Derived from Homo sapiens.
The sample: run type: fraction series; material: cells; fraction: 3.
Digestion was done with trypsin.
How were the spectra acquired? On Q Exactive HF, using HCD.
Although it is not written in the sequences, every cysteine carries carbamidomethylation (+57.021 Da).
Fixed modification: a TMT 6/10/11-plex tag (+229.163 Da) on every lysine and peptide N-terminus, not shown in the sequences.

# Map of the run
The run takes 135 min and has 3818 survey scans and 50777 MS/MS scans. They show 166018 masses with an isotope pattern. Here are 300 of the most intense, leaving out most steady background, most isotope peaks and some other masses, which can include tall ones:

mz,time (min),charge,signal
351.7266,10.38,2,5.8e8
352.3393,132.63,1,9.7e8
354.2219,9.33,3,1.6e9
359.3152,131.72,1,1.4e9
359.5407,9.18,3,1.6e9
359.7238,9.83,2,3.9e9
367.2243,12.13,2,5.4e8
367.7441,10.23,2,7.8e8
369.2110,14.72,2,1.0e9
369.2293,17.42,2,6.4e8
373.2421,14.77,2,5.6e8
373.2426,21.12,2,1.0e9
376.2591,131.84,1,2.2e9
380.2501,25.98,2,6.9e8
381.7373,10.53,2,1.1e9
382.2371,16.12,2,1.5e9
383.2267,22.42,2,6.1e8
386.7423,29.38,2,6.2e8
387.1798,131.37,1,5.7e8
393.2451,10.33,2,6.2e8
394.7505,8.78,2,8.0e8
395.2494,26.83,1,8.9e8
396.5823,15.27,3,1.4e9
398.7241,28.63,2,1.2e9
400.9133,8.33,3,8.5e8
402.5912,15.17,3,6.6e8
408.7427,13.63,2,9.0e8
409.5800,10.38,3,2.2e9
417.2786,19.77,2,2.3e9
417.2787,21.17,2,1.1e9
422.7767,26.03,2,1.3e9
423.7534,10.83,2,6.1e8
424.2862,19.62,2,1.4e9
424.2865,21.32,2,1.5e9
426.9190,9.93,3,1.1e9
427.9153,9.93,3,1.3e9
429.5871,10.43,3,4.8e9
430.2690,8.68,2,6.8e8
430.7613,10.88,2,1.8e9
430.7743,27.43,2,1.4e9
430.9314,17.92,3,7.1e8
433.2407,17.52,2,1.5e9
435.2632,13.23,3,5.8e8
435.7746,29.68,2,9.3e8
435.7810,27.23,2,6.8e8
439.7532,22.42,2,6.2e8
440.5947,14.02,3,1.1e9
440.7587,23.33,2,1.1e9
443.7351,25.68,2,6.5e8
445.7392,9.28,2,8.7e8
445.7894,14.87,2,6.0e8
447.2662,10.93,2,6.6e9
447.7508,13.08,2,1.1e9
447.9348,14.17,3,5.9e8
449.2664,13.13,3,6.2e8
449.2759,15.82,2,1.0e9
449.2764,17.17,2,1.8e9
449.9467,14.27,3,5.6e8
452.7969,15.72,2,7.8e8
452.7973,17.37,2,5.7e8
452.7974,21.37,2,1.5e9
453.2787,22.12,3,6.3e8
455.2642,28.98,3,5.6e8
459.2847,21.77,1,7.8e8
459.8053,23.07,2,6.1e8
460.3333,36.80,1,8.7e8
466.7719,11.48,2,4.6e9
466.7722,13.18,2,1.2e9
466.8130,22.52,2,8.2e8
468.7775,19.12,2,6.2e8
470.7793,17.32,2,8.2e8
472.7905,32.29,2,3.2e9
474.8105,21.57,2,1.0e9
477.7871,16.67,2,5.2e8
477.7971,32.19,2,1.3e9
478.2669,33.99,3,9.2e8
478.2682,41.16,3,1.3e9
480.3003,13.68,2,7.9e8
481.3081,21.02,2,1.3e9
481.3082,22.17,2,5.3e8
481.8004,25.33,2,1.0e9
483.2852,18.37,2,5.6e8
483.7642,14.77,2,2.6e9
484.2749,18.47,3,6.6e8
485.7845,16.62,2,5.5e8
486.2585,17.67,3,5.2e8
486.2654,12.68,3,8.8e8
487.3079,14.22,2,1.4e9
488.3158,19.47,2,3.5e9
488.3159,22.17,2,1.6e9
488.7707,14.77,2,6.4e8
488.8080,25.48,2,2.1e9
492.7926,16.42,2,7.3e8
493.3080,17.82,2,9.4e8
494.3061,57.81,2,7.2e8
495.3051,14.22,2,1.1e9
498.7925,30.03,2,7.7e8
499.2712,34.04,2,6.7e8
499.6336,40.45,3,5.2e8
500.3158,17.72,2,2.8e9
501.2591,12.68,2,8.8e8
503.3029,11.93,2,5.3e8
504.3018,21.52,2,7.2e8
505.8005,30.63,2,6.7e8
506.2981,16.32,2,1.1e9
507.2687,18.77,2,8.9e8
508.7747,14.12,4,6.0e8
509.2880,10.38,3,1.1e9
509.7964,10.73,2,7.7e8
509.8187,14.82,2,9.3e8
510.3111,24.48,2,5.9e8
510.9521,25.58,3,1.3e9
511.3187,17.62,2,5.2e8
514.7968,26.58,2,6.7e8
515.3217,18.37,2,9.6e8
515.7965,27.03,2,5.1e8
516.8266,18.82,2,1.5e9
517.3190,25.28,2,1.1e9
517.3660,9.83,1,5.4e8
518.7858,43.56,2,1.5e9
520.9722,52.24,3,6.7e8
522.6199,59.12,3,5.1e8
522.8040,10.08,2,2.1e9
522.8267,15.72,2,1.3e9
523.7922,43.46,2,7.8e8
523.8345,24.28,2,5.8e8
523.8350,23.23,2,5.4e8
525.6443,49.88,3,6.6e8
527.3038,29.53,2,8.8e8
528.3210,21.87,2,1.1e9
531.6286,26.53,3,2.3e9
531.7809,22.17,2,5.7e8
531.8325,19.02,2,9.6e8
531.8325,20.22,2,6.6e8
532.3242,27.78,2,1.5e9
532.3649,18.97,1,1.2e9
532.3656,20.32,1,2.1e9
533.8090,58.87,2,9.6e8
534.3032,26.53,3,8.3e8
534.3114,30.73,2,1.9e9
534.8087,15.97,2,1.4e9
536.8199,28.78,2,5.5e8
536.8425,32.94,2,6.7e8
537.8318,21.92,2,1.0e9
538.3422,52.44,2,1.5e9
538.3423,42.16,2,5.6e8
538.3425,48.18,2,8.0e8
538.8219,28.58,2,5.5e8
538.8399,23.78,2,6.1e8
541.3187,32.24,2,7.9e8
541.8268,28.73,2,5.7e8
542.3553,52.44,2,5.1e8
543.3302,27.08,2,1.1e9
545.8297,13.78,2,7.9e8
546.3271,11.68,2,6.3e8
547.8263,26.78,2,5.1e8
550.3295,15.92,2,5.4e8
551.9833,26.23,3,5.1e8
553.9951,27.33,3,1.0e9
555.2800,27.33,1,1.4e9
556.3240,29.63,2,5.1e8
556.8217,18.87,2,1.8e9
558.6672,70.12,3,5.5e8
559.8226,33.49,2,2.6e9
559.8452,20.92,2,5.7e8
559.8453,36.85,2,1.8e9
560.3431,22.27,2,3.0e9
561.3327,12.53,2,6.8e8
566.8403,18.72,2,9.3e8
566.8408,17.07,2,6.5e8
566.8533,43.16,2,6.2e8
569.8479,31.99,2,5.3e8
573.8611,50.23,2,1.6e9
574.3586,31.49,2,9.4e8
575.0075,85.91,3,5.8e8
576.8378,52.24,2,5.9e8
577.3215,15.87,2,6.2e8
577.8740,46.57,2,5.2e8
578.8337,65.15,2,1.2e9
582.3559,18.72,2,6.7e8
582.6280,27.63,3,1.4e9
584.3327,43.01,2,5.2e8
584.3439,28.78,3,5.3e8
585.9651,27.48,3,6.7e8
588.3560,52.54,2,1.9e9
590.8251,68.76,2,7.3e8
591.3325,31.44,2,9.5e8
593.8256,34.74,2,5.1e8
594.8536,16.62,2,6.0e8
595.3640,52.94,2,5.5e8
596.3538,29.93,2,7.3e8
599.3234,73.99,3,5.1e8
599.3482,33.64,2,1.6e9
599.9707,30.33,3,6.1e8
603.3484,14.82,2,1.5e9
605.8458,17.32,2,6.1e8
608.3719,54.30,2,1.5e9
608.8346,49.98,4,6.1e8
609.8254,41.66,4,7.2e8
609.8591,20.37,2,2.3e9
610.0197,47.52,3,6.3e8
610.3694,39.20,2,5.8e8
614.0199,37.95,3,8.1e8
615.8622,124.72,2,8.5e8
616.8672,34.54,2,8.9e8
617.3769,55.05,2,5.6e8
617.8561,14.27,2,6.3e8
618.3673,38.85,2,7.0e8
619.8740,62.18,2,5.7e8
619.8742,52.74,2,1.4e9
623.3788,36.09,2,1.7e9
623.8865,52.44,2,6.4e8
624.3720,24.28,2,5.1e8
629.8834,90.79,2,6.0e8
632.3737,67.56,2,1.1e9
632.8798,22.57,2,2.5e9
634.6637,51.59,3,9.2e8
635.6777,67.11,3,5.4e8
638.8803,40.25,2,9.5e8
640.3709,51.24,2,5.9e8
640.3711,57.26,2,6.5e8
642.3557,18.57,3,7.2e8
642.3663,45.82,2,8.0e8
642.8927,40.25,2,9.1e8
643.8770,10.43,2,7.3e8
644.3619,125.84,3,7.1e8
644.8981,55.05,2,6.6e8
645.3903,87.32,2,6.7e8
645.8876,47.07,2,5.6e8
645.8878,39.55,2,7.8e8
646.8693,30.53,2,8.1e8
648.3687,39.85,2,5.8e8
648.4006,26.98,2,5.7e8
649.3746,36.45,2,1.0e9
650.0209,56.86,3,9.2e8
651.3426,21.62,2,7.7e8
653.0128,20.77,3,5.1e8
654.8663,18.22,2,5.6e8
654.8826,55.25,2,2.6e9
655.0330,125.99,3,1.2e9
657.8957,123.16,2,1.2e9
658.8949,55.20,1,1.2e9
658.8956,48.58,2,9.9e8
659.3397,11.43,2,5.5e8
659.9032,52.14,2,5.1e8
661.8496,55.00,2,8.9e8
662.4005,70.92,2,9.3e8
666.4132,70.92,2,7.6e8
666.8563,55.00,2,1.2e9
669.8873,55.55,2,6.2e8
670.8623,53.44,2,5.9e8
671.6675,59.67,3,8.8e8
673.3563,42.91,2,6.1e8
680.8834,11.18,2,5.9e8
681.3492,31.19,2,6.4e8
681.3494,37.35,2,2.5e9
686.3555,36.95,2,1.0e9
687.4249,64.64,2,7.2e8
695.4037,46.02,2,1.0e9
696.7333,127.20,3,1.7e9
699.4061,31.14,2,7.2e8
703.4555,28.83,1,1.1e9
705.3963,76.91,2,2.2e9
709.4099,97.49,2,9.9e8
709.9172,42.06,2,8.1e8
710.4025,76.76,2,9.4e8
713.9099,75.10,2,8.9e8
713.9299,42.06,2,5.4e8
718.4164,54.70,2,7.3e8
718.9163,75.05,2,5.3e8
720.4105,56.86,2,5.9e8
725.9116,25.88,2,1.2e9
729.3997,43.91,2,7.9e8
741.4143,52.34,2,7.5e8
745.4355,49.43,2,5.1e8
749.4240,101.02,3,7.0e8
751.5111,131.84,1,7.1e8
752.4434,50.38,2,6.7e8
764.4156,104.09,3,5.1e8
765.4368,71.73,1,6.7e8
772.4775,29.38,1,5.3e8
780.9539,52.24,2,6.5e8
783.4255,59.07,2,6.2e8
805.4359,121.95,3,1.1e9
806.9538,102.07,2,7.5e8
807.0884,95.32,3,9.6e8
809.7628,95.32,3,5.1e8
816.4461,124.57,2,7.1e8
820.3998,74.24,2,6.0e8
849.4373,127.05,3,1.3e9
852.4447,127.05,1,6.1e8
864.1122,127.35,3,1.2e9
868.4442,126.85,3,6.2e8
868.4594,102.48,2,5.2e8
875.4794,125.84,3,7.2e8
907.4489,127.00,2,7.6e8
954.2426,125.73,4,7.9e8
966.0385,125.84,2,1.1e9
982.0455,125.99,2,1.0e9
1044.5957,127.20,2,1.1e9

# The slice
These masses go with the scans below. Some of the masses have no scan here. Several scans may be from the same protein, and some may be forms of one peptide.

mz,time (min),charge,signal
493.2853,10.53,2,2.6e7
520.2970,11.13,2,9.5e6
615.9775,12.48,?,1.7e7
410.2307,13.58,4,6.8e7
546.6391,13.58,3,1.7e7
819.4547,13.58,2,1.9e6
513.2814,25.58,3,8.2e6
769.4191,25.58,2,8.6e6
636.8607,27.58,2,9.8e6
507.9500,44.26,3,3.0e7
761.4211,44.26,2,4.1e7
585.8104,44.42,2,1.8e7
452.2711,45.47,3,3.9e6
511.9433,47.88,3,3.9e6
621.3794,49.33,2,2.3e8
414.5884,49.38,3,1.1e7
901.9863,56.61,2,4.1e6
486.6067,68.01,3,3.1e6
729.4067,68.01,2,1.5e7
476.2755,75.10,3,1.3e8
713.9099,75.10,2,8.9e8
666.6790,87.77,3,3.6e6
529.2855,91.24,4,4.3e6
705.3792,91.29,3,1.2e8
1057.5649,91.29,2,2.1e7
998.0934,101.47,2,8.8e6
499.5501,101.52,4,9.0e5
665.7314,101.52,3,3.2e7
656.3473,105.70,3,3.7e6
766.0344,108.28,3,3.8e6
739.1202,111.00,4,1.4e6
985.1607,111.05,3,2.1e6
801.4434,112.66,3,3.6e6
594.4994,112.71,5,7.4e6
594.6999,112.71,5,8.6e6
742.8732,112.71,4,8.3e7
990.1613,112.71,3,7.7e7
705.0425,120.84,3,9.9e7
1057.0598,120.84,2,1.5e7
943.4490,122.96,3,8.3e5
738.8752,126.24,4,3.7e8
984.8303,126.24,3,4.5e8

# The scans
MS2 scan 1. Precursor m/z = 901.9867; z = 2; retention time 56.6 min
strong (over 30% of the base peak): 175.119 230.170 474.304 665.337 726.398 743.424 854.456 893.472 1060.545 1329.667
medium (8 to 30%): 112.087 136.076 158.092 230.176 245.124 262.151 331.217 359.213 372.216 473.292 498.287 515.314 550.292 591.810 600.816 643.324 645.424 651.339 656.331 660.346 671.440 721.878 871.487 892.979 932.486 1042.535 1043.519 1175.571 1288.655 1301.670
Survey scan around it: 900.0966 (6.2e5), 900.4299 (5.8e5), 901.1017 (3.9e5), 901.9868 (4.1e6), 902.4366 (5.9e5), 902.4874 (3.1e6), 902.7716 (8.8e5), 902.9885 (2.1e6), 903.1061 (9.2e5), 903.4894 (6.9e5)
ID: ERLDQPMTEIVSR (prob. 99%)
From: Ubiquitin-like modifier-activating enzyme 1 (UBA1, P22314)
Ion assignments: [(112.09, "imm. R-NH3"), (158.09, "y1-NH3"), (175.12, "y1"), (230.17, "tag ion"), (245.12, "y2-NH3"), (262.15, "y2"), (331.22, "a1"), (359.21, "b1"), (474.30, "y4"), (498.29, "b2-NH3"), (515.31, "b2"), (550.29, "b7^2"), (591.81, "b8-H2O^2"), (600.82, "b8^2"), (656.33, "b9-H2O^2"), (665.34, "b9^2"), (721.88, "b10^2"), (726.40, "b4-NH3"), (743.42, "b4"), (854.46, "b5-NH3"), (871.49, "b5"), (892.98, "p-H2O^2"), (893.47, "p-NH3^2"), (932.49, "y8"), (1042.54, "y9-H2O"), (1043.52, "y9-NH3"), (1060.55, "y9"), (1175.57, "y10"), (1288.66, "y11"), (1301.67, "a9"), (1329.67, "b9")]

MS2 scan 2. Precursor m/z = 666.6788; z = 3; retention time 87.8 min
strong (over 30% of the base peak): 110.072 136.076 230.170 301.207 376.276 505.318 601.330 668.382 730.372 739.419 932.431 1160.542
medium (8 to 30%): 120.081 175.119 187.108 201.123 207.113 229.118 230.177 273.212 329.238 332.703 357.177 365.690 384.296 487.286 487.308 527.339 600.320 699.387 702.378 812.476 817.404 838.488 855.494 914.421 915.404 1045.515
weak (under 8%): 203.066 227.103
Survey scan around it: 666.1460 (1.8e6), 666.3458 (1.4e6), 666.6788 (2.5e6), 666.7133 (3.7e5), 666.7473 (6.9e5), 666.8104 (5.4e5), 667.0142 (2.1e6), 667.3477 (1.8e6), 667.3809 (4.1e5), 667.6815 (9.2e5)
ID: AWNESDLDVAYEK (prob. 99%)
From: RelA-associated inhibitor (PPP1R13L, Q8WUF5)
Ion assignments: [(136.08, "imm. Y"), (201.12, "int(DL-CO)"), (203.07, "int(SD)"), (229.12, "int(DL)"), (230.17, "tag ion"), (273.21, "a1"), (301.21, "b1"), (376.28, "y1"), (487.29, "b2"), (487.31, "y2-H2O"), (505.32, "y2"), (601.33, "b3"), (668.38, "y3"), (702.38, "a4"), (730.37, "b4"), (739.42, "y4"), (817.40, "b5"), (838.49, "y5"), (914.42, "b6-H2O"), (915.40, "b6-NH3"), (932.43, "b6"), (1045.52, "b7"), (1160.54, "b8")]

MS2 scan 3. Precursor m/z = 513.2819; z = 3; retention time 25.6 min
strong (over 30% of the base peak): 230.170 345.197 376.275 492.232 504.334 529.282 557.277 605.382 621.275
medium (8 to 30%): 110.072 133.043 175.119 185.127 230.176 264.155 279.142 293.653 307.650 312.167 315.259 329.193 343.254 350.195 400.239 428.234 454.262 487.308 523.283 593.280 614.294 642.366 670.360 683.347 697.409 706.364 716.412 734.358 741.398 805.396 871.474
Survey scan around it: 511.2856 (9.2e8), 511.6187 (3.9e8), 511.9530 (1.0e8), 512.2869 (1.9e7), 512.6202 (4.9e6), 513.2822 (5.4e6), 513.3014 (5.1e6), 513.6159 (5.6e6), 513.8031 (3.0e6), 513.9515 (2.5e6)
ID: DM(ox)EIAQTQK (prob. 99%)
From: Microtubule-associated protein 4 (MAP4, P27816)
Ion assignments: [(185.13, "int(IA)"), (230.17, "tag ion"), (345.20, "b1"), (376.28, "y1"), (428.23, "b2-CH4SO"), (487.31, "y2-NH3"), (492.23, "b2"), (504.33, "y2"), (557.28, "b3-CH4SO"), (593.28, "a3"), (605.38, "y3"), (621.28, "b3"), (670.36, "b4-CH4SO"), (706.36, "a4"), (716.41, "y4-NH3"), (734.36, "b4"), (741.40, "b5-CH4SO"), (805.40, "b5")]

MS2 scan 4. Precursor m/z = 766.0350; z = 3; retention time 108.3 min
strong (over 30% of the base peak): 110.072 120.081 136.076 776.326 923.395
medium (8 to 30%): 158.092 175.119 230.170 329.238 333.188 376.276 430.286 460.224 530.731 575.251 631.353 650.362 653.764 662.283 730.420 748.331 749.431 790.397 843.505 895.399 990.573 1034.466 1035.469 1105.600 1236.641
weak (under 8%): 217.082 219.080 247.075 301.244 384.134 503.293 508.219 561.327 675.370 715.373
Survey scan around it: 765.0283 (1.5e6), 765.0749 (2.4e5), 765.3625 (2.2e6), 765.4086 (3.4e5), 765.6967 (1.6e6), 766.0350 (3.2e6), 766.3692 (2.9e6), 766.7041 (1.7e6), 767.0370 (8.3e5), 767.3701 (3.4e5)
ID: DDDSNFHMDFIVAASNLR (prob. 99%)
From: Ubiquitin-like modifier-activating enzyme 1 (UBA1, P22314)
Ion assignments: [(110.07, "imm. H"), (120.08, "imm. F"), (158.09, "y1-NH3"), (175.12, "y1"), (219.08, "int(MD-CO)"), (230.17, "tag ion"), (247.08, "int(MD)"), (384.13, "int(HMD)"), (460.22, "b2"), (530.73, "b7^2"), (575.25, "b3"), (631.35, "y6"), (653.76, "b9^2"), (662.28, "b4"), (730.42, "y7"), (748.33, "a5"), (776.33, "b5"), (843.51, "y8"), (895.40, "b14-H2O^2"), (923.40, "b6"), (990.57, "y9"), (1105.60, "y10"), (1236.64, "y11")]

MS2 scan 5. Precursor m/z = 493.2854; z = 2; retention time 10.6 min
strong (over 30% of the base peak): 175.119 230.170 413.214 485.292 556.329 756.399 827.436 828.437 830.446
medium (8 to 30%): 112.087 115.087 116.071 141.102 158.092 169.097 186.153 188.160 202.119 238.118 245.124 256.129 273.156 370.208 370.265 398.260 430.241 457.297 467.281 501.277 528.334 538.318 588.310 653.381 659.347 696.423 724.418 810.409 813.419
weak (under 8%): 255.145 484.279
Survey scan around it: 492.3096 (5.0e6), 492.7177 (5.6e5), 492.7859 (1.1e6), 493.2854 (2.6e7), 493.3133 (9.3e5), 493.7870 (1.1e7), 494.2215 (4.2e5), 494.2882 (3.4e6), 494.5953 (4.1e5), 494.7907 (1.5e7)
ID: PASAPASR (prob. 99%)
From: Microtubule-associated protein 4 (MAP4, P27816) (or a close relative)
Ion assignments: [(112.09, "imm. R-NH3"), (141.10, "int(AP-CO)"), (158.09, "y1-NH3"), (169.10, "int(AP)"), (175.12, "y1"), (230.17, "tag ion"), (238.12, "int(SAP-H2O)"), (245.12, "y2-NH3"), (256.13, "int(SAP)"), (370.27, "a2"), (398.26, "b2"), (413.21, "y4-NH3"), (430.24, "y4"), (457.30, "a3"), (467.28, "b3-H2O"), (484.28, "p-H2O^2"), (485.29, "b3"), (501.28, "y5"), (528.33, "a4"), (538.32, "b4-H2O"), (556.33, "b4"), (588.31, "y6"), (653.38, "b5"), (659.35, "y7"), (696.42, "a6"), (724.42, "b6")]

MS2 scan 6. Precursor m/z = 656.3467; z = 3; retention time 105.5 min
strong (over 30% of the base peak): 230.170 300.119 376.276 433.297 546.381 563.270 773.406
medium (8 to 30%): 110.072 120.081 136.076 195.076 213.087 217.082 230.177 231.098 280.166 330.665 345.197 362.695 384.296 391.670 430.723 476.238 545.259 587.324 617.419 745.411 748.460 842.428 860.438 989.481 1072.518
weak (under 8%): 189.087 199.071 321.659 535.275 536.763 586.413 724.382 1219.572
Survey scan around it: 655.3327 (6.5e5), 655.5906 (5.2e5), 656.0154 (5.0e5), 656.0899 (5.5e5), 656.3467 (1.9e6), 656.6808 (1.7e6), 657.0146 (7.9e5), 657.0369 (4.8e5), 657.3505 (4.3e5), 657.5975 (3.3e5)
ID: DMSPLSETEMALGK (prob. 99%)
From: Microtubule-associated protein 4 (MAP4, P27816)
Ion assignments: [(189.09, "int(SE-CO)"), (199.07, "int(SE-H2O)"), (213.09, "int(ET-H2O)"), (217.08, "int(SE)"), (230.17, "tag ion"), (231.10, "int(ET)"), (345.20, "b1"), (376.28, "y1"), (433.30, "y2"), (476.24, "b2"), (535.28, "a3"), (545.26, "b3-H2O"), (546.38, "y3"), (563.27, "b3"), (617.42, "y4"), (745.41, "a5"), (748.46, "y5"), (773.41, "b5"), (842.43, "b6-H2O"), (860.44, "b6"), (989.48, "b7"), (1072.52, "b8-H2O"), (1219.57, "b9")]

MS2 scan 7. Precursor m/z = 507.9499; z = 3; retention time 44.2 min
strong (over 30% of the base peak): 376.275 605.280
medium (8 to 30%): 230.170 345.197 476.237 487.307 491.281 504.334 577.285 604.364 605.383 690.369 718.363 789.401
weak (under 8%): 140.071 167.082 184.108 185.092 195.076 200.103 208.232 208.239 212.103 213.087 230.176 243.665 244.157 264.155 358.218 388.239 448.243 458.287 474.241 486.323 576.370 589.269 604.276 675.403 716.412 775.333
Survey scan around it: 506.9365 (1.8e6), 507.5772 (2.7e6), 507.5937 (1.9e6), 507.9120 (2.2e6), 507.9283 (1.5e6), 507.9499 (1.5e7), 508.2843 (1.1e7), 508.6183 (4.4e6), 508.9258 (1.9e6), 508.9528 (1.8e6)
Relative to scan 3, this peptide measures about 16.00 Da lighter. Shared peaks include scan 3's b1, y1, y2 and y3. Shifted by that mass: scan 3's b2 to 476.24, b3 to 605.28, b4 to 718.36, b5 to 789.40.
ID: DMEIAQTQK (prob. 99%)
From: Microtubule-associated protein 4 (MAP4, P27816)
Ion assignments: [(200.10, "int(AQ)"), (230.17, "tag ion"), (244.16, "y2-NH3^2"), (345.20, "b1"), (358.22, "y4-H2O^2"), (376.28, "y1"), (448.24, "a2"), (476.24, "b2"), (486.32, "y2-H2O"), (487.31, "y2-NH3"), (504.33, "y2"), (577.29, "a3"), (605.28, "b3"), (605.38, "y3"), (690.37, "a4"), (716.41, "y4-NH3"), (718.36, "b4"), (789.40, "b5")]
Likely co-fragmented peptide: FGGLAAGEDNGQR/3 at m/z 507.59, with y4 474.24, b3 491.28, y5 589.27, b4 604.36, b5 675.40, y7 775.33

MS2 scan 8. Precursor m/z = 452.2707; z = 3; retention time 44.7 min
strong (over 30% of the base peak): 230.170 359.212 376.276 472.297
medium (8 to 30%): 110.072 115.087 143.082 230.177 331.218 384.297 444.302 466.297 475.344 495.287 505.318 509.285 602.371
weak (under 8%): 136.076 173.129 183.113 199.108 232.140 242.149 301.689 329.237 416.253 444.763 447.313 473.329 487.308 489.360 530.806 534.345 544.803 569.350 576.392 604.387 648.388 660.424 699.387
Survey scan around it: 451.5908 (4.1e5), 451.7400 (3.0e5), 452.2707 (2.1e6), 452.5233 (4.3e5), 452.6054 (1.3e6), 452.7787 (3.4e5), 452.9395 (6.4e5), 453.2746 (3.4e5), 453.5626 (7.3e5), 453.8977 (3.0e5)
ID: ELPPSPEK (prob. 99%)
From: Microtubule-associated protein 4 (MAP4, P27816)
Ion assignments: [(230.17, "tag ion"), (301.69, "y3^2"), (331.22, "a1"), (359.21, "b1"), (376.28, "y1"), (444.30, "a2"), (472.30, "b2"), (487.31, "y2-H2O"), (505.32, "y2"), (569.35, "b3"), (602.37, "y3"), (648.39, "b4-H2O")]

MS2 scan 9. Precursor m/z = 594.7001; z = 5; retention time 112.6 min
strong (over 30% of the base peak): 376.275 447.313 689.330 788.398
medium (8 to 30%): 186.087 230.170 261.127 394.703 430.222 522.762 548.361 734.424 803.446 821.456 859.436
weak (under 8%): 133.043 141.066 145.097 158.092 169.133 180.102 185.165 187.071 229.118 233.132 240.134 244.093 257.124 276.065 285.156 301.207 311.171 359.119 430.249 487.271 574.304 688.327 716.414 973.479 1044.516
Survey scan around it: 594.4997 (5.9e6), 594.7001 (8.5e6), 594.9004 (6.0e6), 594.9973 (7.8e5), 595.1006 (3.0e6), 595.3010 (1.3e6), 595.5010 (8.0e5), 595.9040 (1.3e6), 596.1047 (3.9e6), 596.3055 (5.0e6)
ID: AEGSDVANAVLDGADCIM(ox)LSGETAK selected as M+1 (prob. 99%)
From: Pyruvate kinase PKM (PKM, P14618)
Ion assignments: [(133.04, "imm. C(cam)"), (158.09, "int(AN-CO)"), (186.09, "int(AN)"), (187.07, "int(EG)"), (229.12, "int(LD)"), (230.17, "tag ion"), (233.13, "int(IM(ox)-CO)"), (244.09, "int(DGA)"), (257.12, "int(ANA)"), (261.13, "int(IM(ox))"), (276.07, "int(DC)"), (285.16, "int(VAN)"), (301.21, "b1"), (359.12, "int(DGAD)"), (376.28, "y1"), (430.25, "b2"), (447.31, "y2"), (487.27, "b3"), (548.36, "y3"), (574.30, "b4"), (689.33, "b5"), (716.41, "y5-H2O"), (734.42, "y5"), (788.40, "b6"), (803.45, "y6-H2O"), (821.46, "y6"), (859.44, "b7"), (973.48, "b8"), (1044.52, "b9")]

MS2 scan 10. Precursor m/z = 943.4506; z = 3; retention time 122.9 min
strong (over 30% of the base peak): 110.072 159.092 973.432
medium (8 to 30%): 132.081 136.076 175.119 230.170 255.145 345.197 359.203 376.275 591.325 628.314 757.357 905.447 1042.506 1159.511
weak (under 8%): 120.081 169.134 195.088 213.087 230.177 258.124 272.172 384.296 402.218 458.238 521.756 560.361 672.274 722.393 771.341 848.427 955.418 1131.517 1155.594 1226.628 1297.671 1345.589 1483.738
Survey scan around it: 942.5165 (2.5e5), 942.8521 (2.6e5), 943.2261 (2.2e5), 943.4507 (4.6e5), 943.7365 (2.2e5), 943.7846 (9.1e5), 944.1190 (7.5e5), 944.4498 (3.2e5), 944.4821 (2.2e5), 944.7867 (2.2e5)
ID: DGPEETDWWWAALHGQEGYVPR (prob. 99%)
From: RelA-associated inhibitor (PPP1R13L, Q8WUF5)
Ion assignments: [(110.07, "imm. H"), (136.08, "imm. Y"), (159.09, "imm. W"), (175.12, "y1"), (195.09, "int(HG)"), (230.17, "tag ion"), (255.15, "y2-NH3"), (258.12, "int(WA)"), (272.17, "y2"), (345.20, "b1"), (402.22, "b2"), (521.76, "y9^2"), (591.33, "y5"), (628.31, "b4"), (757.36, "b5"), (848.43, "y7"), (905.45, "y8"), (955.42, "b7-H2O"), (973.43, "b7"), (1042.51, "y9"), (1131.52, "a8"), (1155.59, "y10"), (1159.51, "b8"), (1226.63, "y11"), (1297.67, "y12"), (1345.59, "b9"), (1483.74, "y13")]

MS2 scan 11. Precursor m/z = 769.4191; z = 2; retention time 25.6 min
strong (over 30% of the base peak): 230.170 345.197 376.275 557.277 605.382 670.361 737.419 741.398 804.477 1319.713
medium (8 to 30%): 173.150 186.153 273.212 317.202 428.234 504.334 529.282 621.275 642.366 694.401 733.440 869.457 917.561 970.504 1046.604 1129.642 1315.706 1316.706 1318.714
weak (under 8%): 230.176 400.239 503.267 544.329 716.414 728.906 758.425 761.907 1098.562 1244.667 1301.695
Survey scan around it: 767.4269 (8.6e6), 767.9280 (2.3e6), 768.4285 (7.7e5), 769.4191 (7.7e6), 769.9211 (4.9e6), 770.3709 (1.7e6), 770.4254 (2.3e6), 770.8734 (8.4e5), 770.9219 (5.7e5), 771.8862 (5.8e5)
Same neutral mass as scan 3, at another charge and at about the same time. Recurring here: that scan's b1, b3, y1, y2 and y3.
ID: DM(ox)EIAQTQK (prob. 99%)
From: Microtubule-associated protein 4 (MAP4, P27816)
Ion assignments: [(230.17, "tag ion"), (317.20, "a1"), (345.20, "b1"), (376.28, "y1"), (428.23, "b2-CH4SO"), (504.33, "y2"), (557.28, "b3-CH4SO"), (605.38, "y3"), (621.28, "b3"), (670.36, "b4-CH4SO"), (716.41, "y4-NH3"), (733.44, "y4"), (737.42, "p-CH4SO^2"), (741.40, "b5-CH4SO"), (804.48, "y5"), (869.46, "b6-CH4SO"), (917.56, "y6"), (970.50, "b7-CH4SO"), (1046.60, "y7"), (1098.56, "b8-CH4SO"), (1129.64, "y8-CH4SO")]

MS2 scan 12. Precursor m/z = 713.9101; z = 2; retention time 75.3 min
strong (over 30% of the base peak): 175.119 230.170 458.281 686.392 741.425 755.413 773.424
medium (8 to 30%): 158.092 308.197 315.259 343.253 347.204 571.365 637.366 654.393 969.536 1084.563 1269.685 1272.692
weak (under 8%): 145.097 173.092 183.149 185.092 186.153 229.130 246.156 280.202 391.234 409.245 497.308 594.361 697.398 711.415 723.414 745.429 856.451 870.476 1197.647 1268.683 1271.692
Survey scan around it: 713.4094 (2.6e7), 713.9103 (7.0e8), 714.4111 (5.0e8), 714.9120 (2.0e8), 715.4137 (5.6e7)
ID: LDIDSPPITAR (prob. 99%)
From: Pyruvate kinase PKM (PKM, P14618)
Ion assignments: [(145.10, "int(TA-CO)"), (158.09, "y1-NH3"), (173.09, "int(TA)"), (175.12, "y1"), (185.09, "int(SP)"), (229.13, "y2-NH3"), (230.17, "tag ion"), (246.16, "y2"), (308.20, "int(PPI)"), (315.26, "a1"), (343.25, "b1"), (347.20, "y3"), (409.25, "int(PPIT)"), (458.28, "b2"), (571.37, "b3"), (637.37, "y6-NH3"), (654.39, "y6"), (686.39, "b4"), (723.41, "y7-H2O"), (741.43, "y7"), (745.43, "a5"), (755.41, "b5-H2O"), (773.42, "b5"), (856.45, "y8"), (870.48, "b6"), (969.54, "y9"), (1084.56, "y10")]

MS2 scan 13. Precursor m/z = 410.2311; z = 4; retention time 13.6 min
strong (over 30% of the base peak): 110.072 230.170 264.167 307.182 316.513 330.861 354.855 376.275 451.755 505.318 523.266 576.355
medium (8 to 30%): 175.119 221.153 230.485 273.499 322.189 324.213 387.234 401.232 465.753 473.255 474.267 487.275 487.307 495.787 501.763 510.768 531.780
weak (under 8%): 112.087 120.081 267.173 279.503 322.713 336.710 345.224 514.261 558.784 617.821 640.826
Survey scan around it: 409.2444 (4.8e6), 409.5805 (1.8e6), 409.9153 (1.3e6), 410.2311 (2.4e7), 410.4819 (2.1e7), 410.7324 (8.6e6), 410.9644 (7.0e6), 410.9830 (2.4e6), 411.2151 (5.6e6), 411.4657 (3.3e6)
ID: FRREEDAEK (prob. 99%)
From: Splicing factor U2AF 35 kDa subunit (U2AF1, Q01081)
Ion assignments: [(112.09, "imm. R-NH3"), (120.08, "imm. F"), (230.17, "tag ion"), (230.49, "b3^3"), (267.17, "b2^2"), (273.50, "b4^3"), (316.51, "b5^3"), (336.71, "b3-NH3^2"), (345.22, "b3^2"), (354.86, "b6^3"), (376.28, "y1"), (401.23, "b4-NH3^2"), (465.75, "b5-NH3^2"), (474.27, "b5^2"), (487.31, "y2-H2O"), (505.32, "y2"), (523.27, "b6-NH3^2"), (531.78, "b6^2"), (558.78, "b7-NH3^2"), (576.36, "y3")]

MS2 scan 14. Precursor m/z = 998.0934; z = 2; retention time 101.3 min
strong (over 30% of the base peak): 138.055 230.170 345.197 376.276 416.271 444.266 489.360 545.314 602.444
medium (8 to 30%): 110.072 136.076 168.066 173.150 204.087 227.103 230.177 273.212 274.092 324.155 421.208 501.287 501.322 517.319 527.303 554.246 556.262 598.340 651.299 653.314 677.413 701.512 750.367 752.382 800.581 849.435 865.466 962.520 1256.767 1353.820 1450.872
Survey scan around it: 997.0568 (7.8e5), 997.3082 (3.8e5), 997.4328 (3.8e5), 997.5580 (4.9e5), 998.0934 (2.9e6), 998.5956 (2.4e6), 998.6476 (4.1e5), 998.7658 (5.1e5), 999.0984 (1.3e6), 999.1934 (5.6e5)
ID: DVTPPPETEVVLIK (prob. 99%)
From: Microtubule-associated protein 4 (MAP4, P27816)
Ion assignments: [(227.10, "int(PE)"), (230.17, "tag ion"), (324.16, "int(PPE)"), (345.20, "b1"), (376.28, "y1"), (416.27, "a2"), (421.21, "int(PPPE)"), (444.27, "b2"), (489.36, "y2"), (517.32, "a3"), (527.30, "b3-H2O"), (545.31, "b3"), (554.25, "int(PPETE)"), (556.26, "int(PETEV)"), (602.44, "y3"), (651.30, "int(PPPETE)"), (653.31, "int(PPETEV)"), (677.41, "y10^2"), (701.51, "y4"), (800.58, "y5"), (1256.77, "y9"), (1353.82, "y10"), (1450.87, "y11")]

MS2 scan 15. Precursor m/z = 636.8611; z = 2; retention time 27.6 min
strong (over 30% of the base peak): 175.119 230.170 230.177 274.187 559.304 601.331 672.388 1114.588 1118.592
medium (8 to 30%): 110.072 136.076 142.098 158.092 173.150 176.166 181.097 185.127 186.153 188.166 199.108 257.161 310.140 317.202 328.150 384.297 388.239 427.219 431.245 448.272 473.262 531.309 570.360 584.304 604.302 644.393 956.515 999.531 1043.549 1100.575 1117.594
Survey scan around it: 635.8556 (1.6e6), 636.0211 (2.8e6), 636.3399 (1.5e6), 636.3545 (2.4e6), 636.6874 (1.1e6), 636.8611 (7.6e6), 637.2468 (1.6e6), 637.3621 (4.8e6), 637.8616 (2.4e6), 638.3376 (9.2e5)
ID: SNQIPTEVR (prob. 99%)
From: FUN14 domain-containing protein 2 (FUNDC2, Q9BWH2)
Ion assignments: [(158.09, "y1-NH3"), (175.12, "y1"), (181.10, "int(PT-H2O)"), (199.11, "int(PT)"), (230.17, "tag ion"), (257.16, "y2-NH3"), (274.19, "y2"), (310.14, "int(PTE-H2O)"), (317.20, "b1"), (328.15, "int(PTE)"), (427.22, "int(PTEV)"), (431.25, "b2"), (531.31, "a3"), (559.30, "b3"), (584.30, "y5-NH3"), (601.33, "y5"), (644.39, "a4"), (672.39, "b4"), (956.52, "y8"), (999.53, "b7")]

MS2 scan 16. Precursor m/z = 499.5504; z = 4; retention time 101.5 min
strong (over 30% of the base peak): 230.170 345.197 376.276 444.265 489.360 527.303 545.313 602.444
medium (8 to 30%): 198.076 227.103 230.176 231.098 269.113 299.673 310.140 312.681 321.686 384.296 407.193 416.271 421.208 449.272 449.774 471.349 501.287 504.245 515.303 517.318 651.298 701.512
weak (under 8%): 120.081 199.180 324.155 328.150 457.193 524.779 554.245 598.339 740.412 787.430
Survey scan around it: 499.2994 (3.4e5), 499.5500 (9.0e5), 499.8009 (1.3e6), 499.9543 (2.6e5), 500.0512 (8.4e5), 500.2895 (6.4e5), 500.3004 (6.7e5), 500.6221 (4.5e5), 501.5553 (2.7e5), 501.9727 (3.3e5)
Same neutral mass as scan 14, at another charge and at about the same time. The peaks in common include that scan's b1, b2, b3, y1, y2, y3 and y4.
ID: DVTPPPETEVVLIK (prob. 99%)
From: Microtubule-associated protein 4 (MAP4, P27816)
Ion assignments: [(227.10, "int(PE)"), (230.17, "tag ion"), (231.10, "int(ET)"), (310.14, "int(PET-H2O)"), (324.16, "int(PPE)"), (328.15, "int(PET)"), (345.20, "b1"), (376.28, "y1"), (416.27, "a2"), (421.21, "int(PPPE)"), (444.27, "b2"), (457.19, "int(PETE)"), (471.35, "y2-H2O"), (489.36, "y2"), (517.32, "a3"), (527.30, "b3-H2O"), (545.31, "b3"), (554.25, "int(PPETE)"), (602.44, "y3"), (651.30, "int(PPPETE)"), (701.51, "y4")]

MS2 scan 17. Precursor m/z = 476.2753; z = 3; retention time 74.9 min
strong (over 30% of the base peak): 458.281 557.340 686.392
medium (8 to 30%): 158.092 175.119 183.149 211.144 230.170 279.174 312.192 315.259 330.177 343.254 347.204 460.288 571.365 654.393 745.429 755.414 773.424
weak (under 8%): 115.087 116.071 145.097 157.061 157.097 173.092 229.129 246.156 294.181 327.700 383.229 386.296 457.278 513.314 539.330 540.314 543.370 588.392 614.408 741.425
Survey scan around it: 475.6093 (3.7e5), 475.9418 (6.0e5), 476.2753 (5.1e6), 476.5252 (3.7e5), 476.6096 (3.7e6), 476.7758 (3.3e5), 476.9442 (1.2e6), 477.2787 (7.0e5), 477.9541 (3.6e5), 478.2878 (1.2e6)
The same neutral mass as scan 12, at another charge and at about the same time. Recurring here: scan 12's b3, b4, b5, y1, y2, y3, y6 and y7.
ID: LDIDSPPITAR (prob. 99%)
From: Pyruvate kinase PKM (PKM, P14618)
Ion assignments: [(145.10, "int(TA-CO)"), (158.09, "y1-NH3"), (173.09, "int(TA)"), (175.12, "y1"), (183.15, "int(PI-CO)"), (211.14, "int(PI)"), (229.13, "y2-NH3"), (230.17, "tag ion"), (246.16, "y2"), (279.17, "y5^2"), (294.18, "int(PIT-H2O)"), (312.19, "int(PIT)"), (315.26, "a1"), (327.70, "y6^2"), (330.18, "y3-NH3"), (343.25, "b1"), (347.20, "y3"), (383.23, "int(PITA)"), (458.28, "b2"), (460.29, "y4"), (539.33, "y5-H2O"), (540.31, "y5-NH3"), (543.37, "a3"), (557.34, "y5"), (571.37, "b3"), (654.39, "y6"), (686.39, "b4"), (741.43, "y7"), (745.43, "a5"), (755.41, "b5-H2O"), (773.42, "b5")]

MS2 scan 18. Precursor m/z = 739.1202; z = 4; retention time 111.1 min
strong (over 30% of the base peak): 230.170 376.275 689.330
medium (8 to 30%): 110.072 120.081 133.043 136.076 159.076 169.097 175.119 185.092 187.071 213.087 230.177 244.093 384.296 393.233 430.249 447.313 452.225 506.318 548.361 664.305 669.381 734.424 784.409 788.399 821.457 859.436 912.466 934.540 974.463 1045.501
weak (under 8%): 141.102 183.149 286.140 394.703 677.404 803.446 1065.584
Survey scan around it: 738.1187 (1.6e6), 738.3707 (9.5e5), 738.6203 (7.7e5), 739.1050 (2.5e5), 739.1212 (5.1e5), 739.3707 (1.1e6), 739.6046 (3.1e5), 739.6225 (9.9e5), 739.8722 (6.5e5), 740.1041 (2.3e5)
ID: AEGSDVAN(deam)AVLDGADCIMLSGETAK (prob. 99%)
From: Pyruvate kinase PKM (PKM, P14618)
Ion assignments: [(133.04, "imm. C(cam)"), (159.08, "int(EG-CO)"), (187.07, "int(EG)"), (230.17, "tag ion"), (244.09, "int(DGA)"), (286.14, "int(DVA)"), (376.28, "y1"), (430.25, "b2"), (447.31, "y2"), (548.36, "y3"), (677.40, "y4"), (689.33, "b5"), (734.42, "y5"), (788.40, "b6"), (803.45, "y6-H2O"), (821.46, "y6"), (859.44, "b7"), (934.54, "y7"), (974.46, "b8"), (1045.50, "b9"), (1065.58, "y8")]

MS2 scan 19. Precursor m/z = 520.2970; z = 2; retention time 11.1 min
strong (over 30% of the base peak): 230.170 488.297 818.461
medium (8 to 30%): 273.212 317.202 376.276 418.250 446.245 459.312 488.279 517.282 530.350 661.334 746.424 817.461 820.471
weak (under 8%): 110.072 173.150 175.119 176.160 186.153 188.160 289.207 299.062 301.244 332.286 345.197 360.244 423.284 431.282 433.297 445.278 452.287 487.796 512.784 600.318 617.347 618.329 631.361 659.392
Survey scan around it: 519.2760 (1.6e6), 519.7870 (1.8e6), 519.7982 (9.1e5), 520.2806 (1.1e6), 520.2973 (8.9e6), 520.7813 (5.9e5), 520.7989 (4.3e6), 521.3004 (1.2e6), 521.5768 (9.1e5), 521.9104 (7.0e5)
ID: none found

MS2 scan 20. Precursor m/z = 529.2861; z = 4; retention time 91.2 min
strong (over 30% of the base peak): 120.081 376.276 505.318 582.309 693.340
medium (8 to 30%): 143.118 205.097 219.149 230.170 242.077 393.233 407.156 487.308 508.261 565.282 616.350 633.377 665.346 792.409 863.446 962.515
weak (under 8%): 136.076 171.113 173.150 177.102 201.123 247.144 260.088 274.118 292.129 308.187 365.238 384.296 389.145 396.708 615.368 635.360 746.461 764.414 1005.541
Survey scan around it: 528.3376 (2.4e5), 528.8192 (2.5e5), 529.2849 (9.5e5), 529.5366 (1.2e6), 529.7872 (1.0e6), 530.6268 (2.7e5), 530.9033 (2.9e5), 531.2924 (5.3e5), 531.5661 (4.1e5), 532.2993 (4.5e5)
ID: YDGQVAVFGSDLQEK (prob. 99%)
From: Ubiquitin-like modifier-activating enzyme 1 (UBA1, P22314)
Ion assignments: [(120.08, "imm. F"), (136.08, "imm. Y"), (143.12, "int(VA-CO)"), (171.11, "int(VA)"), (177.10, "int(FG-CO)"), (205.10, "int(FG)"), (219.15, "int(VF-CO)"), (230.17, "tag ion"), (242.08, "int(GSD-H2O)"), (247.14, "int(VF)"), (260.09, "int(GSD)"), (274.12, "int(FGS-H2O)"), (292.13, "int(FGS)"), (308.19, "y3-H2O^2"), (365.24, "a1"), (376.28, "y1"), (393.23, "b1"), (407.16, "int(FGSD)"), (487.31, "y2-H2O"), (505.32, "y2"), (508.26, "b2"), (565.28, "b3"), (615.37, "y3-H2O"), (616.35, "y3-NH3"), (633.38, "y3"), (665.35, "a4"), (693.34, "b4"), (746.46, "y4"), (764.41, "a5"), (792.41, "b5"), (863.45, "b6"), (962.52, "b7"), (1005.54, "y7")]

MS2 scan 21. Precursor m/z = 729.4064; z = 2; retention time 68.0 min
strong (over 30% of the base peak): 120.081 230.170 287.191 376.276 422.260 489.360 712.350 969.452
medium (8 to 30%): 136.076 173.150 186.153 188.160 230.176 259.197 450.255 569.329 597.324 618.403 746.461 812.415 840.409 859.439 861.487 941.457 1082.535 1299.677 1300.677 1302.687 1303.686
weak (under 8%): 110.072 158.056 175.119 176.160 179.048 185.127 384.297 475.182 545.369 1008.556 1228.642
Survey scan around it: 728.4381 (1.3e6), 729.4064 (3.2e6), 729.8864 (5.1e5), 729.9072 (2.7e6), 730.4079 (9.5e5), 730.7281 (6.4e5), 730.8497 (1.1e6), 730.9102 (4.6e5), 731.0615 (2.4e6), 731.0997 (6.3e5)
ID: GYFDQELK (prob. 99%)
From: Large ribosomal subunit protein mL49 (MRPL49, Q13405)
Ion assignments: [(120.08, "imm. F"), (136.08, "imm. Y"), (230.17, "tag ion"), (259.20, "a1"), (287.19, "b1"), (376.28, "y1"), (422.26, "a2"), (450.26, "b2"), (489.36, "y2"), (569.33, "a3"), (597.32, "b3"), (618.40, "y3"), (712.35, "b4"), (746.46, "y4"), (812.42, "a5"), (840.41, "b5"), (861.49, "y5"), (941.46, "a6"), (969.45, "b6"), (1008.56, "y6"), (1082.54, "b7")]

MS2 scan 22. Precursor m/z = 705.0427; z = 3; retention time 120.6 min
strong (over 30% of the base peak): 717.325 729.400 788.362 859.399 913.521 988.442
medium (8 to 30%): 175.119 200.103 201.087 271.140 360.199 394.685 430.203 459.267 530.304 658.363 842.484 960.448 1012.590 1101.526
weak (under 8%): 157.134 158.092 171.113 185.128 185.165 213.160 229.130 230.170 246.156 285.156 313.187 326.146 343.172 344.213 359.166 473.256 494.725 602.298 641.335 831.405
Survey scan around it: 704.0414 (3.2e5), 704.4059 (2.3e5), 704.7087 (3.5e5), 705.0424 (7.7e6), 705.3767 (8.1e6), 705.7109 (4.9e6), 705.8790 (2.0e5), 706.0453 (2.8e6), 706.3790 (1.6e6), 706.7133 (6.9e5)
ID: NEEDAAELVALAQAVNAR (prob. 99%)
From: Ubiquitin-like modifier-activating enzyme 1 (UBA1, P22314)
Ion assignments: [(157.13, "int(AL-CO)"), (158.09, "y1-NH3"), (171.11, "int(VA)"), (175.12, "y1"), (185.13, "int(AL)"), (185.17, "int(LV-CO)"), (200.10, "int(AQ)"), (201.09, "int(AE)"), (213.16, "int(LV)"), (229.13, "y2-NH3"), (230.17, "tag ion"), (246.16, "y2"), (271.14, "int(AQA)"), (285.16, "int(AVN)"), (313.19, "int(LAQ)"), (343.17, "y3-NH3"), (344.21, "b1"), (360.20, "y3"), (459.27, "y4"), (473.26, "b2"), (530.30, "y5"), (602.30, "b3"), (641.34, "y6-NH3"), (658.36, "y6"), (717.33, "b4"), (729.40, "y7"), (788.36, "b5"), (831.41, "a6"), (842.48, "y8"), (859.40, "b6"), (913.52, "y9"), (960.45, "a7"), (988.44, "b7"), (1012.59, "y10"), (1101.53, "b8")]

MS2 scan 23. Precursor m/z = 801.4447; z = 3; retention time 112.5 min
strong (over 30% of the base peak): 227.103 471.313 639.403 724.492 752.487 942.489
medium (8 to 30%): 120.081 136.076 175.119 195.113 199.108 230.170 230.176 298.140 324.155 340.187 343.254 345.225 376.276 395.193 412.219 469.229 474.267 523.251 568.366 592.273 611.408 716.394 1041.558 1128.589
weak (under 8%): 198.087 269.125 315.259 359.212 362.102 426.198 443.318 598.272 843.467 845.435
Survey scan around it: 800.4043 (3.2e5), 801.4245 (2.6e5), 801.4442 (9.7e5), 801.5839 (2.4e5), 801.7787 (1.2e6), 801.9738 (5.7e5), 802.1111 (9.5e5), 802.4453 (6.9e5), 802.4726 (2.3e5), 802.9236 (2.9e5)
ID: LQPALPPEAQSVPELEEVAR (prob. 99%)
From: RelA-associated inhibitor (PPP1R13L, Q8WUF5)
Ion assignments: [(175.12, "y1"), (195.11, "int(PP)"), (199.11, "int(PE-CO)"), (227.10, "int(PE)"), (230.17, "tag ion"), (298.14, "int(PEA)"), (315.26, "a1"), (324.16, "int(PPE)"), (340.19, "int(PEL)"), (343.25, "b1"), (345.23, "y3"), (395.19, "int(PPEA)"), (412.22, "int(QSVP)"), (426.20, "int(PEAQ)"), (443.32, "a2"), (469.23, "int(PELE)"), (471.31, "b2"), (474.27, "y4"), (523.25, "int(PPEAQ)"), (568.37, "b3"), (598.27, "int(PELEE)"), (611.41, "a4"), (639.40, "b4"), (716.39, "y6"), (724.49, "a5"), (752.49, "b5"), (845.44, "y7"), (942.49, "y8"), (1041.56, "y9"), (1128.59, "y10")]

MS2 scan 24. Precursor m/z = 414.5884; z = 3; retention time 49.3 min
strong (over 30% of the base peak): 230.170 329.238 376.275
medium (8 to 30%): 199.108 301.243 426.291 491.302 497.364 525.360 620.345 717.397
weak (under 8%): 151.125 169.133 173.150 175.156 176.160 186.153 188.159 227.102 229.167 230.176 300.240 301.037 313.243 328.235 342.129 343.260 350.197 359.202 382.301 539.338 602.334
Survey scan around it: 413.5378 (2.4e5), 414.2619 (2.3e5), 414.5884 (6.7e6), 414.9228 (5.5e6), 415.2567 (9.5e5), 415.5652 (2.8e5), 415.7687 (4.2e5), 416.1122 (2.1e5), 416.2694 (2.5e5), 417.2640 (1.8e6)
ID: VPVPEDK (prob. 99%)
From: ATP synthase peripheral stalk subunit d, mitochondrial (ATP5PD, O75947)
Ion assignments: [(199.11, "int(PE-CO)"), (227.10, "int(PE)"), (230.17, "tag ion"), (301.24, "a1"), (329.24, "b1"), (342.13, "int(PED)"), (350.20, "y4-H2O^2"), (359.20, "y4^2"), (376.28, "y1"), (426.29, "b2"), (491.30, "y2"), (497.36, "a3"), (525.36, "b3"), (602.33, "y3-H2O"), (620.35, "y3"), (717.40, "y4")]

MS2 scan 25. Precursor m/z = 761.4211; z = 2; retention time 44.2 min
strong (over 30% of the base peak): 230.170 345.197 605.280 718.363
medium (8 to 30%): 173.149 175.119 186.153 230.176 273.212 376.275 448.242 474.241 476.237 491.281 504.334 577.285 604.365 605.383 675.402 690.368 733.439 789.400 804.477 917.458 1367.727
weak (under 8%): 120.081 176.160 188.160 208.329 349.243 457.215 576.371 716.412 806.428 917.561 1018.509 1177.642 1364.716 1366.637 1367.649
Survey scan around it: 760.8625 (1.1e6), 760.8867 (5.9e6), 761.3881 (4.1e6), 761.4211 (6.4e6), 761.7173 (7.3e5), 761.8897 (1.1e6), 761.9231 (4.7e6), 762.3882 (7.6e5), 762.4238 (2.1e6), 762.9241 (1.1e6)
Same neutral mass as scan 7, at another charge and at about the same time. Shared peaks include that scan's b1, b2, b3, b4, b5, y1, y2 and y3.
ID: DMEIAQTQK (prob. 99%)
From: Microtubule-associated protein 4 (MAP4, P27816)
Ion assignments: [(230.17, "tag ion"), (345.20, "b1"), (376.28, "y1"), (448.24, "a2"), (476.24, "b2"), (504.33, "y2"), (577.29, "a3"), (605.28, "b3"), (605.38, "y3"), (690.37, "a4"), (716.41, "y4-NH3"), (718.36, "b4"), (733.44, "y4"), (789.40, "b5"), (804.48, "y5"), (917.46, "b6"), (917.56, "y6"), (1018.51, "b7"), (1177.64, "y8")]
Likely co-fragmented peptide: FGGLAAGEDNGQR/2 at m/z 760.89, with y1 175.12, y4 474.24, b3 491.28, b4 604.37, b5 675.40

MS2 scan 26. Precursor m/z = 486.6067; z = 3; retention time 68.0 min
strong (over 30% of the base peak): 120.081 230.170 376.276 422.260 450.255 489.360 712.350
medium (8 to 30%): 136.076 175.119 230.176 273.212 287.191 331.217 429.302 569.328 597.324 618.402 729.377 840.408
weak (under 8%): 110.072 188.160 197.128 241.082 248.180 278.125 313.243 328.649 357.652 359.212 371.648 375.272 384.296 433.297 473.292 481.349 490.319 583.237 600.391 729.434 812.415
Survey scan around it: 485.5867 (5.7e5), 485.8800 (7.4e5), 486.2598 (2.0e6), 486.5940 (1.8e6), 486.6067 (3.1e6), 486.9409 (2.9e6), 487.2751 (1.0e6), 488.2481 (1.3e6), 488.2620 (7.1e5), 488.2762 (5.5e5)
The same neutral mass as scan 21, at another charge and at about the same time. Shared peaks include scan 21's b1, b2, b3, b4, b5, y1, y2 and y3.
ID: GYFDQELK (prob. 99%)
From: Large ribosomal subunit protein mL49 (MRPL49, Q13405)
Ion assignments: [(120.08, "imm. F"), (136.08, "imm. Y"), (230.17, "tag ion"), (287.19, "b1"), (376.28, "y1"), (422.26, "a2"), (450.26, "b2"), (489.36, "y2"), (569.33, "a3"), (597.32, "b3"), (600.39, "y3-H2O"), (618.40, "y3"), (712.35, "b4"), (729.43, "y4-NH3"), (812.42, "a5"), (840.41, "b5")]

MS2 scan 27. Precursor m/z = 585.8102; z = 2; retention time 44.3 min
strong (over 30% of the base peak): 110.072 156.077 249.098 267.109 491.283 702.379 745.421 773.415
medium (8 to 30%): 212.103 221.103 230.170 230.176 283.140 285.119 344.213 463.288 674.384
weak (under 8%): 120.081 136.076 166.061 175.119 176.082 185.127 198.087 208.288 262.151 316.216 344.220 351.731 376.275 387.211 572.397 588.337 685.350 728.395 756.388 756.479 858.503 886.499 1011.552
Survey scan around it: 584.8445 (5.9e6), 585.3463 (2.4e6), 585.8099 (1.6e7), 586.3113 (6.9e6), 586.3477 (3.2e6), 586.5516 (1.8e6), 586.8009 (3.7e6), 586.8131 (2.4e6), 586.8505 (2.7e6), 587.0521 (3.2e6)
ID: NFPNAIEH (prob. 99%)
From: Ubiquitin-like modifier-activating enzyme 1 (UBA1, P22314)
Ion assignments: [(110.07, "imm. H"), (120.08, "imm. F"), (156.08, "y1"), (185.13, "int(AI)"), (212.10, "int(PN)"), (230.17, "tag ion"), (267.11, "y2-H2O"), (283.14, "y5-H2O^2"), (285.12, "y2"), (316.22, "a1"), (344.21, "b1"), (463.29, "a2"), (491.28, "b2"), (588.34, "b3"), (674.38, "a4"), (685.35, "b4-NH3"), (702.38, "b4"), (745.42, "a5"), (756.39, "b5-NH3"), (773.42, "b5"), (858.50, "a6"), (886.50, "b6")]

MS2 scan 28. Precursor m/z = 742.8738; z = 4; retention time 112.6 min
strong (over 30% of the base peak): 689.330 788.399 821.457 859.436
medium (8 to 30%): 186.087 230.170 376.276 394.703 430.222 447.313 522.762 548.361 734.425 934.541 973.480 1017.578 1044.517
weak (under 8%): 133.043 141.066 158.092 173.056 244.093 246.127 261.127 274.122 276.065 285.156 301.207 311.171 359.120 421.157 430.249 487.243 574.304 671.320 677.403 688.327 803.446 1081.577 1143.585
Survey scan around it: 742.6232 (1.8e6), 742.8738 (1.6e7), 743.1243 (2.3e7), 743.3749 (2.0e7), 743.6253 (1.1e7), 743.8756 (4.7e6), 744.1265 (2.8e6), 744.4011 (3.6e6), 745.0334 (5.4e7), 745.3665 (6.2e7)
Relative to scan 18, this peptide measures about 15.01 Da heavier. Shared peaks include scan 18's b7, y1, y2, y3, y4, y5, y6 and y7.
ID: AEGSDVANAVLDGADCIM(ox)LSGETAK (prob. 99%)
From: Pyruvate kinase PKM (PKM, P14618)
Ion assignments: [(133.04, "imm. C(cam)"), (158.09, "int(AN-CO)"), (173.06, "int(DG)"), (186.09, "int(AN)"), (230.17, "tag ion"), (244.09, "int(DGA)"), (246.13, "int(CI-CO)"), (261.13, "int(IM(ox))"), (274.12, "int(CI)"), (276.07, "int(DC)"), (285.16, "int(VAN)"), (301.21, "b1"), (359.12, "int(DGAD)"), (376.28, "y1"), (421.16, "int(CIM(ox))"), (430.25, "b2"), (447.31, "y2"), (548.36, "y3"), (574.30, "b4"), (671.32, "b5-H2O"), (677.40, "y4"), (689.33, "b5"), (734.43, "y5"), (788.40, "b6"), (803.45, "y6-H2O"), (821.46, "y6"), (859.44, "b7"), (934.54, "y7"), (973.48, "b8"), (1017.58, "y8-CH4SO"), (1044.52, "b9"), (1081.58, "y8"), (1143.59, "b10")]

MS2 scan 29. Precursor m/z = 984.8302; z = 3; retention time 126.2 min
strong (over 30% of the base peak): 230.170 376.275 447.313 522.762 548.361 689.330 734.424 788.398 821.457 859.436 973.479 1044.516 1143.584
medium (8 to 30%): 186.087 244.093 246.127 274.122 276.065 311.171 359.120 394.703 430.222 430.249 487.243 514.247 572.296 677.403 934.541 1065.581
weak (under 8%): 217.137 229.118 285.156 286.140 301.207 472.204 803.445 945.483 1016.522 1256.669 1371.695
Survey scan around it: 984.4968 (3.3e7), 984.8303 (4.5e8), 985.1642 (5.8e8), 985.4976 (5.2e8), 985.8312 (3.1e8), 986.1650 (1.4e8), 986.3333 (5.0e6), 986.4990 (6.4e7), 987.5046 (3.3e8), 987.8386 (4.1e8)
Against scan 18, this peptide measures about 0.98 Da lighter. Recurring here: that scan's y1, y2, y3, y4, y5, y6, y7 and y8. Shifted by that mass: scan 18's b8 to 973.48, b9 to 1044.52.
ID: AEGSDVANAVLDGADCIMLSGETAK (prob. 99%)
From: Pyruvate kinase PKM (PKM, P14618)
Ion assignments: [(186.09, "int(AN)"), (229.12, "int(LD)"), (230.17, "tag ion"), (244.09, "int(DGA)"), (246.13, "int(CI-CO)"), (274.12, "int(CI)"), (276.07, "int(DC)"), (285.16, "int(VAN)"), (286.14, "int(DVA)"), (301.21, "b1"), (359.12, "int(DGAD)"), (376.28, "y1"), (430.25, "b2"), (447.31, "y2"), (548.36, "y3"), (677.40, "y4"), (689.33, "b5"), (734.42, "y5"), (788.40, "b6"), (803.45, "y6-H2O"), (821.46, "y6"), (859.44, "b7"), (934.54, "y7"), (945.48, "a8"), (973.48, "b8"), (1016.52, "a9"), (1044.52, "b9"), (1065.58, "y8"), (1143.58, "b10"), (1256.67, "b11"), (1371.70, "b12")]

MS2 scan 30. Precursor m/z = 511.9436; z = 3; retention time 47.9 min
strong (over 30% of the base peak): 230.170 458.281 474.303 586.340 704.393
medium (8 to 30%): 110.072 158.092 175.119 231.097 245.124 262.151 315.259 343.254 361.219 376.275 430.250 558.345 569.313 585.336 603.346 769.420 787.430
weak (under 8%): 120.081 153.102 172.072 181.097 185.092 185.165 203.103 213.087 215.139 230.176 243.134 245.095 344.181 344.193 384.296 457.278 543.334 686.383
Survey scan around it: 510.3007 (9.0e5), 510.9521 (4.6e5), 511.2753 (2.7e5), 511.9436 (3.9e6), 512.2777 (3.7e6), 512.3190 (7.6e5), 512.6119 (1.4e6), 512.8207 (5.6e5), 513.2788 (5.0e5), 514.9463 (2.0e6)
Relative to scan 1, the neutral mass is about 269.15 Da lighter. Shared peaks include that scan's y1, y2 and y4.
ID: LDQPM(ox)TEIVSR (prob. 99%)
From: Ubiquitin-like modifier-activating enzyme 1 (UBA1, P22314)
Ion assignments: [(158.09, "y1-NH3"), (175.12, "y1"), (203.10, "int(TE-CO)"), (213.09, "int(TE-H2O)"), (215.14, "int(EI-CO)"), (230.17, "tag ion"), (231.10, "int(TE)"), (243.13, "int(EI)"), (245.10, "int(PM(ox))"), (245.12, "y2-NH3"), (262.15, "y2"), (315.26, "a1"), (343.25, "b1"), (344.18, "int(TEI)"), (344.19, "y3-NH3"), (361.22, "y3"), (457.28, "y4-NH3"), (458.28, "b2"), (474.30, "y4"), (558.35, "a3"), (569.31, "b3-NH3"), (585.34, "y5-H2O"), (586.34, "b3"), (603.35, "y5"), (686.38, "y6-H2O"), (704.39, "y6"), (787.43, "y7-CH4SO")]

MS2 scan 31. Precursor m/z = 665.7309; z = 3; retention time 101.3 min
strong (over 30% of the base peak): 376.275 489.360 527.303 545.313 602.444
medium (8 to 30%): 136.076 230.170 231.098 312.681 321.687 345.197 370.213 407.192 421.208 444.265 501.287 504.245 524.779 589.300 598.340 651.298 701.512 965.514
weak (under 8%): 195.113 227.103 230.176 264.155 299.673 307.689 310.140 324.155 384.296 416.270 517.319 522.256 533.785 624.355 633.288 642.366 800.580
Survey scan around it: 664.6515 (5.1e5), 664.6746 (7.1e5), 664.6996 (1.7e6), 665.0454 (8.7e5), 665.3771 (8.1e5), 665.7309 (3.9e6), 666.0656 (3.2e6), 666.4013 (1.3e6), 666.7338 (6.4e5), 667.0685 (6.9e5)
The same neutral mass as scan 14, in a different charge state and at about the same time. Shared peaks include that scan's b1, b2, b3, y1, y2, y3, y4 and y5.
ID: DVTPPPETEVVLIK (prob. 99%)
From: Microtubule-associated protein 4 (MAP4, P27816)
Ion assignments: [(195.11, "int(PP)"), (227.10, "int(PE)"), (230.17, "tag ion"), (231.10, "int(ET)"), (324.16, "int(PPE)"), (345.20, "b1"), (376.28, "y1"), (416.27, "a2"), (421.21, "int(PPPE)"), (444.27, "b2"), (489.36, "y2"), (517.32, "a3"), (522.26, "int(PPPET)"), (527.30, "b3-H2O"), (545.31, "b3"), (602.44, "y3"), (624.36, "b4-H2O"), (642.37, "b4"), (651.30, "int(PPPETE)"), (701.51, "y4"), (800.58, "y5"), (965.51, "b7")]

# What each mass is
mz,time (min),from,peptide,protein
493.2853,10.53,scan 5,PASAPASR,MAP4 (or a close relative)
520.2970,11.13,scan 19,unlabelled,-
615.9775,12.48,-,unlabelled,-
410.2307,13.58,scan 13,FRREEDAEK,U2AF1
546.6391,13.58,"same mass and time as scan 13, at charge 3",FRREEDAEK,U2AF1
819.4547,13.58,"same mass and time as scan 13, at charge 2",FRREEDAEK,U2AF1
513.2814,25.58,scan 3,DM(ox)EIAQTQK,MAP4
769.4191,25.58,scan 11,DM(ox)EIAQTQK,MAP4
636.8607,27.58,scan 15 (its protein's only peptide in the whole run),SNQIPTEVR,FUNDC2 (rests on one peptide)
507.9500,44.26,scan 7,DMEIAQTQK,MAP4
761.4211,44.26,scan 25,DMEIAQTQK,MAP4
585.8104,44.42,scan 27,NFPNAIEH,UBA1
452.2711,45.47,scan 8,ELPPSPEK,MAP4
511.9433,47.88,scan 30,LDQPM(ox)TEIVSR,UBA1
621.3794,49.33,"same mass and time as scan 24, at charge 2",VPVPEDK,ATP5PD
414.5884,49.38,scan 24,VPVPEDK,ATP5PD
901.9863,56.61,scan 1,ERLDQPMTEIVSR,UBA1
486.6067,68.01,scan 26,GYFDQELK,MRPL49
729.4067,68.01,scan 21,GYFDQELK,MRPL49
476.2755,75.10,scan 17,LDIDSPPITAR,PKM
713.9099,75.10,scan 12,LDIDSPPITAR,PKM
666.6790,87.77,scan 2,AWNESDLDVAYEK,PPP1R13L
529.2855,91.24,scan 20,YDGQVAVFGSDLQEK,UBA1
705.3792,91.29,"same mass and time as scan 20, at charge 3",YDGQVAVFGSDLQEK,UBA1
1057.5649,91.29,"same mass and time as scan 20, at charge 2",YDGQVAVFGSDLQEK,UBA1
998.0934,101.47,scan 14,DVTPPPETEVVLIK,MAP4
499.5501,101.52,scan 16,DVTPPPETEVVLIK,MAP4
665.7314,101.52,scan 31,DVTPPPETEVVLIK,MAP4
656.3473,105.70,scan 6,DMSPLSETEMALGK,MAP4
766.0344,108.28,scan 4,DDDSNFHMDFIVAASNLR,UBA1
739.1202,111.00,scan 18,AEGSDVAN(deam)AVLDGADCIMLSGETAK,PKM
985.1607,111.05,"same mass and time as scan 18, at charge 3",AEGSDVAN(deam)AVLDGADCIMLSGETAK,PKM
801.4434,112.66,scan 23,LQPALPPEAQSVPELEEVAR,PPP1R13L
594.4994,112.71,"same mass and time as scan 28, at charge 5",AEGSDVANAVLDGADCIM(ox)LSGETAK,PKM
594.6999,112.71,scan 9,AEGSDVANAVLDGADCIM(ox)LSGETAK selected as M+1,PKM
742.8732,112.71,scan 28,AEGSDVANAVLDGADCIM(ox)LSGETAK,PKM
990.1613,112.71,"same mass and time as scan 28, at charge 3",AEGSDVANAVLDGADCIM(ox)LSGETAK,PKM
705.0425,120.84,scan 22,NEEDAAELVALAQAVNAR,UBA1
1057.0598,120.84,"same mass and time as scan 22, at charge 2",NEEDAAELVALAQAVNAR,UBA1
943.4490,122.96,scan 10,DGPEETDWWWAALHGQEGYVPR,PPP1R13L
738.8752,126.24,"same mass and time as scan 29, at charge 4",AEGSDVANAVLDGADCIMLSGETAK,PKM
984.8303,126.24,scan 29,AEGSDVANAVLDGADCIMLSGETAK,PKM

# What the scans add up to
- Scans 1, 4, 20, 22, 27 and 30: 6 peptides of Ubiquitin-like modifier-activating enzyme 1 (UBA1, P22314). These scans cover residues 351-368, 451-465, 636-643, 852-869 and 1009-1021 of its 1058 residues.
- Scans 2, 10 and 23: 3 peptides of RelA-associated inhibitor (PPP1R13L, Q8WUF5). These scans cover residues 249-261, 493-512 and 791-812 of its 828 residues.
- Scans 3, 5, 6, 7, 8, 11, 14, 16, 25 and 31: 5 peptides of Microtubule-associated protein 4 (MAP4, P27816). These scans cover residues 505-532, 591-599, 692-699 and 791-798 of its 1152 residues. 1 of the peptides could also come from a close relative.
- Scans 9, 12, 17, 18, 28 and 29: 2 peptides of Pyruvate kinase PKM (PKM, P14618). These scans cover residues 33-43 and 343-367 of its 531 residues.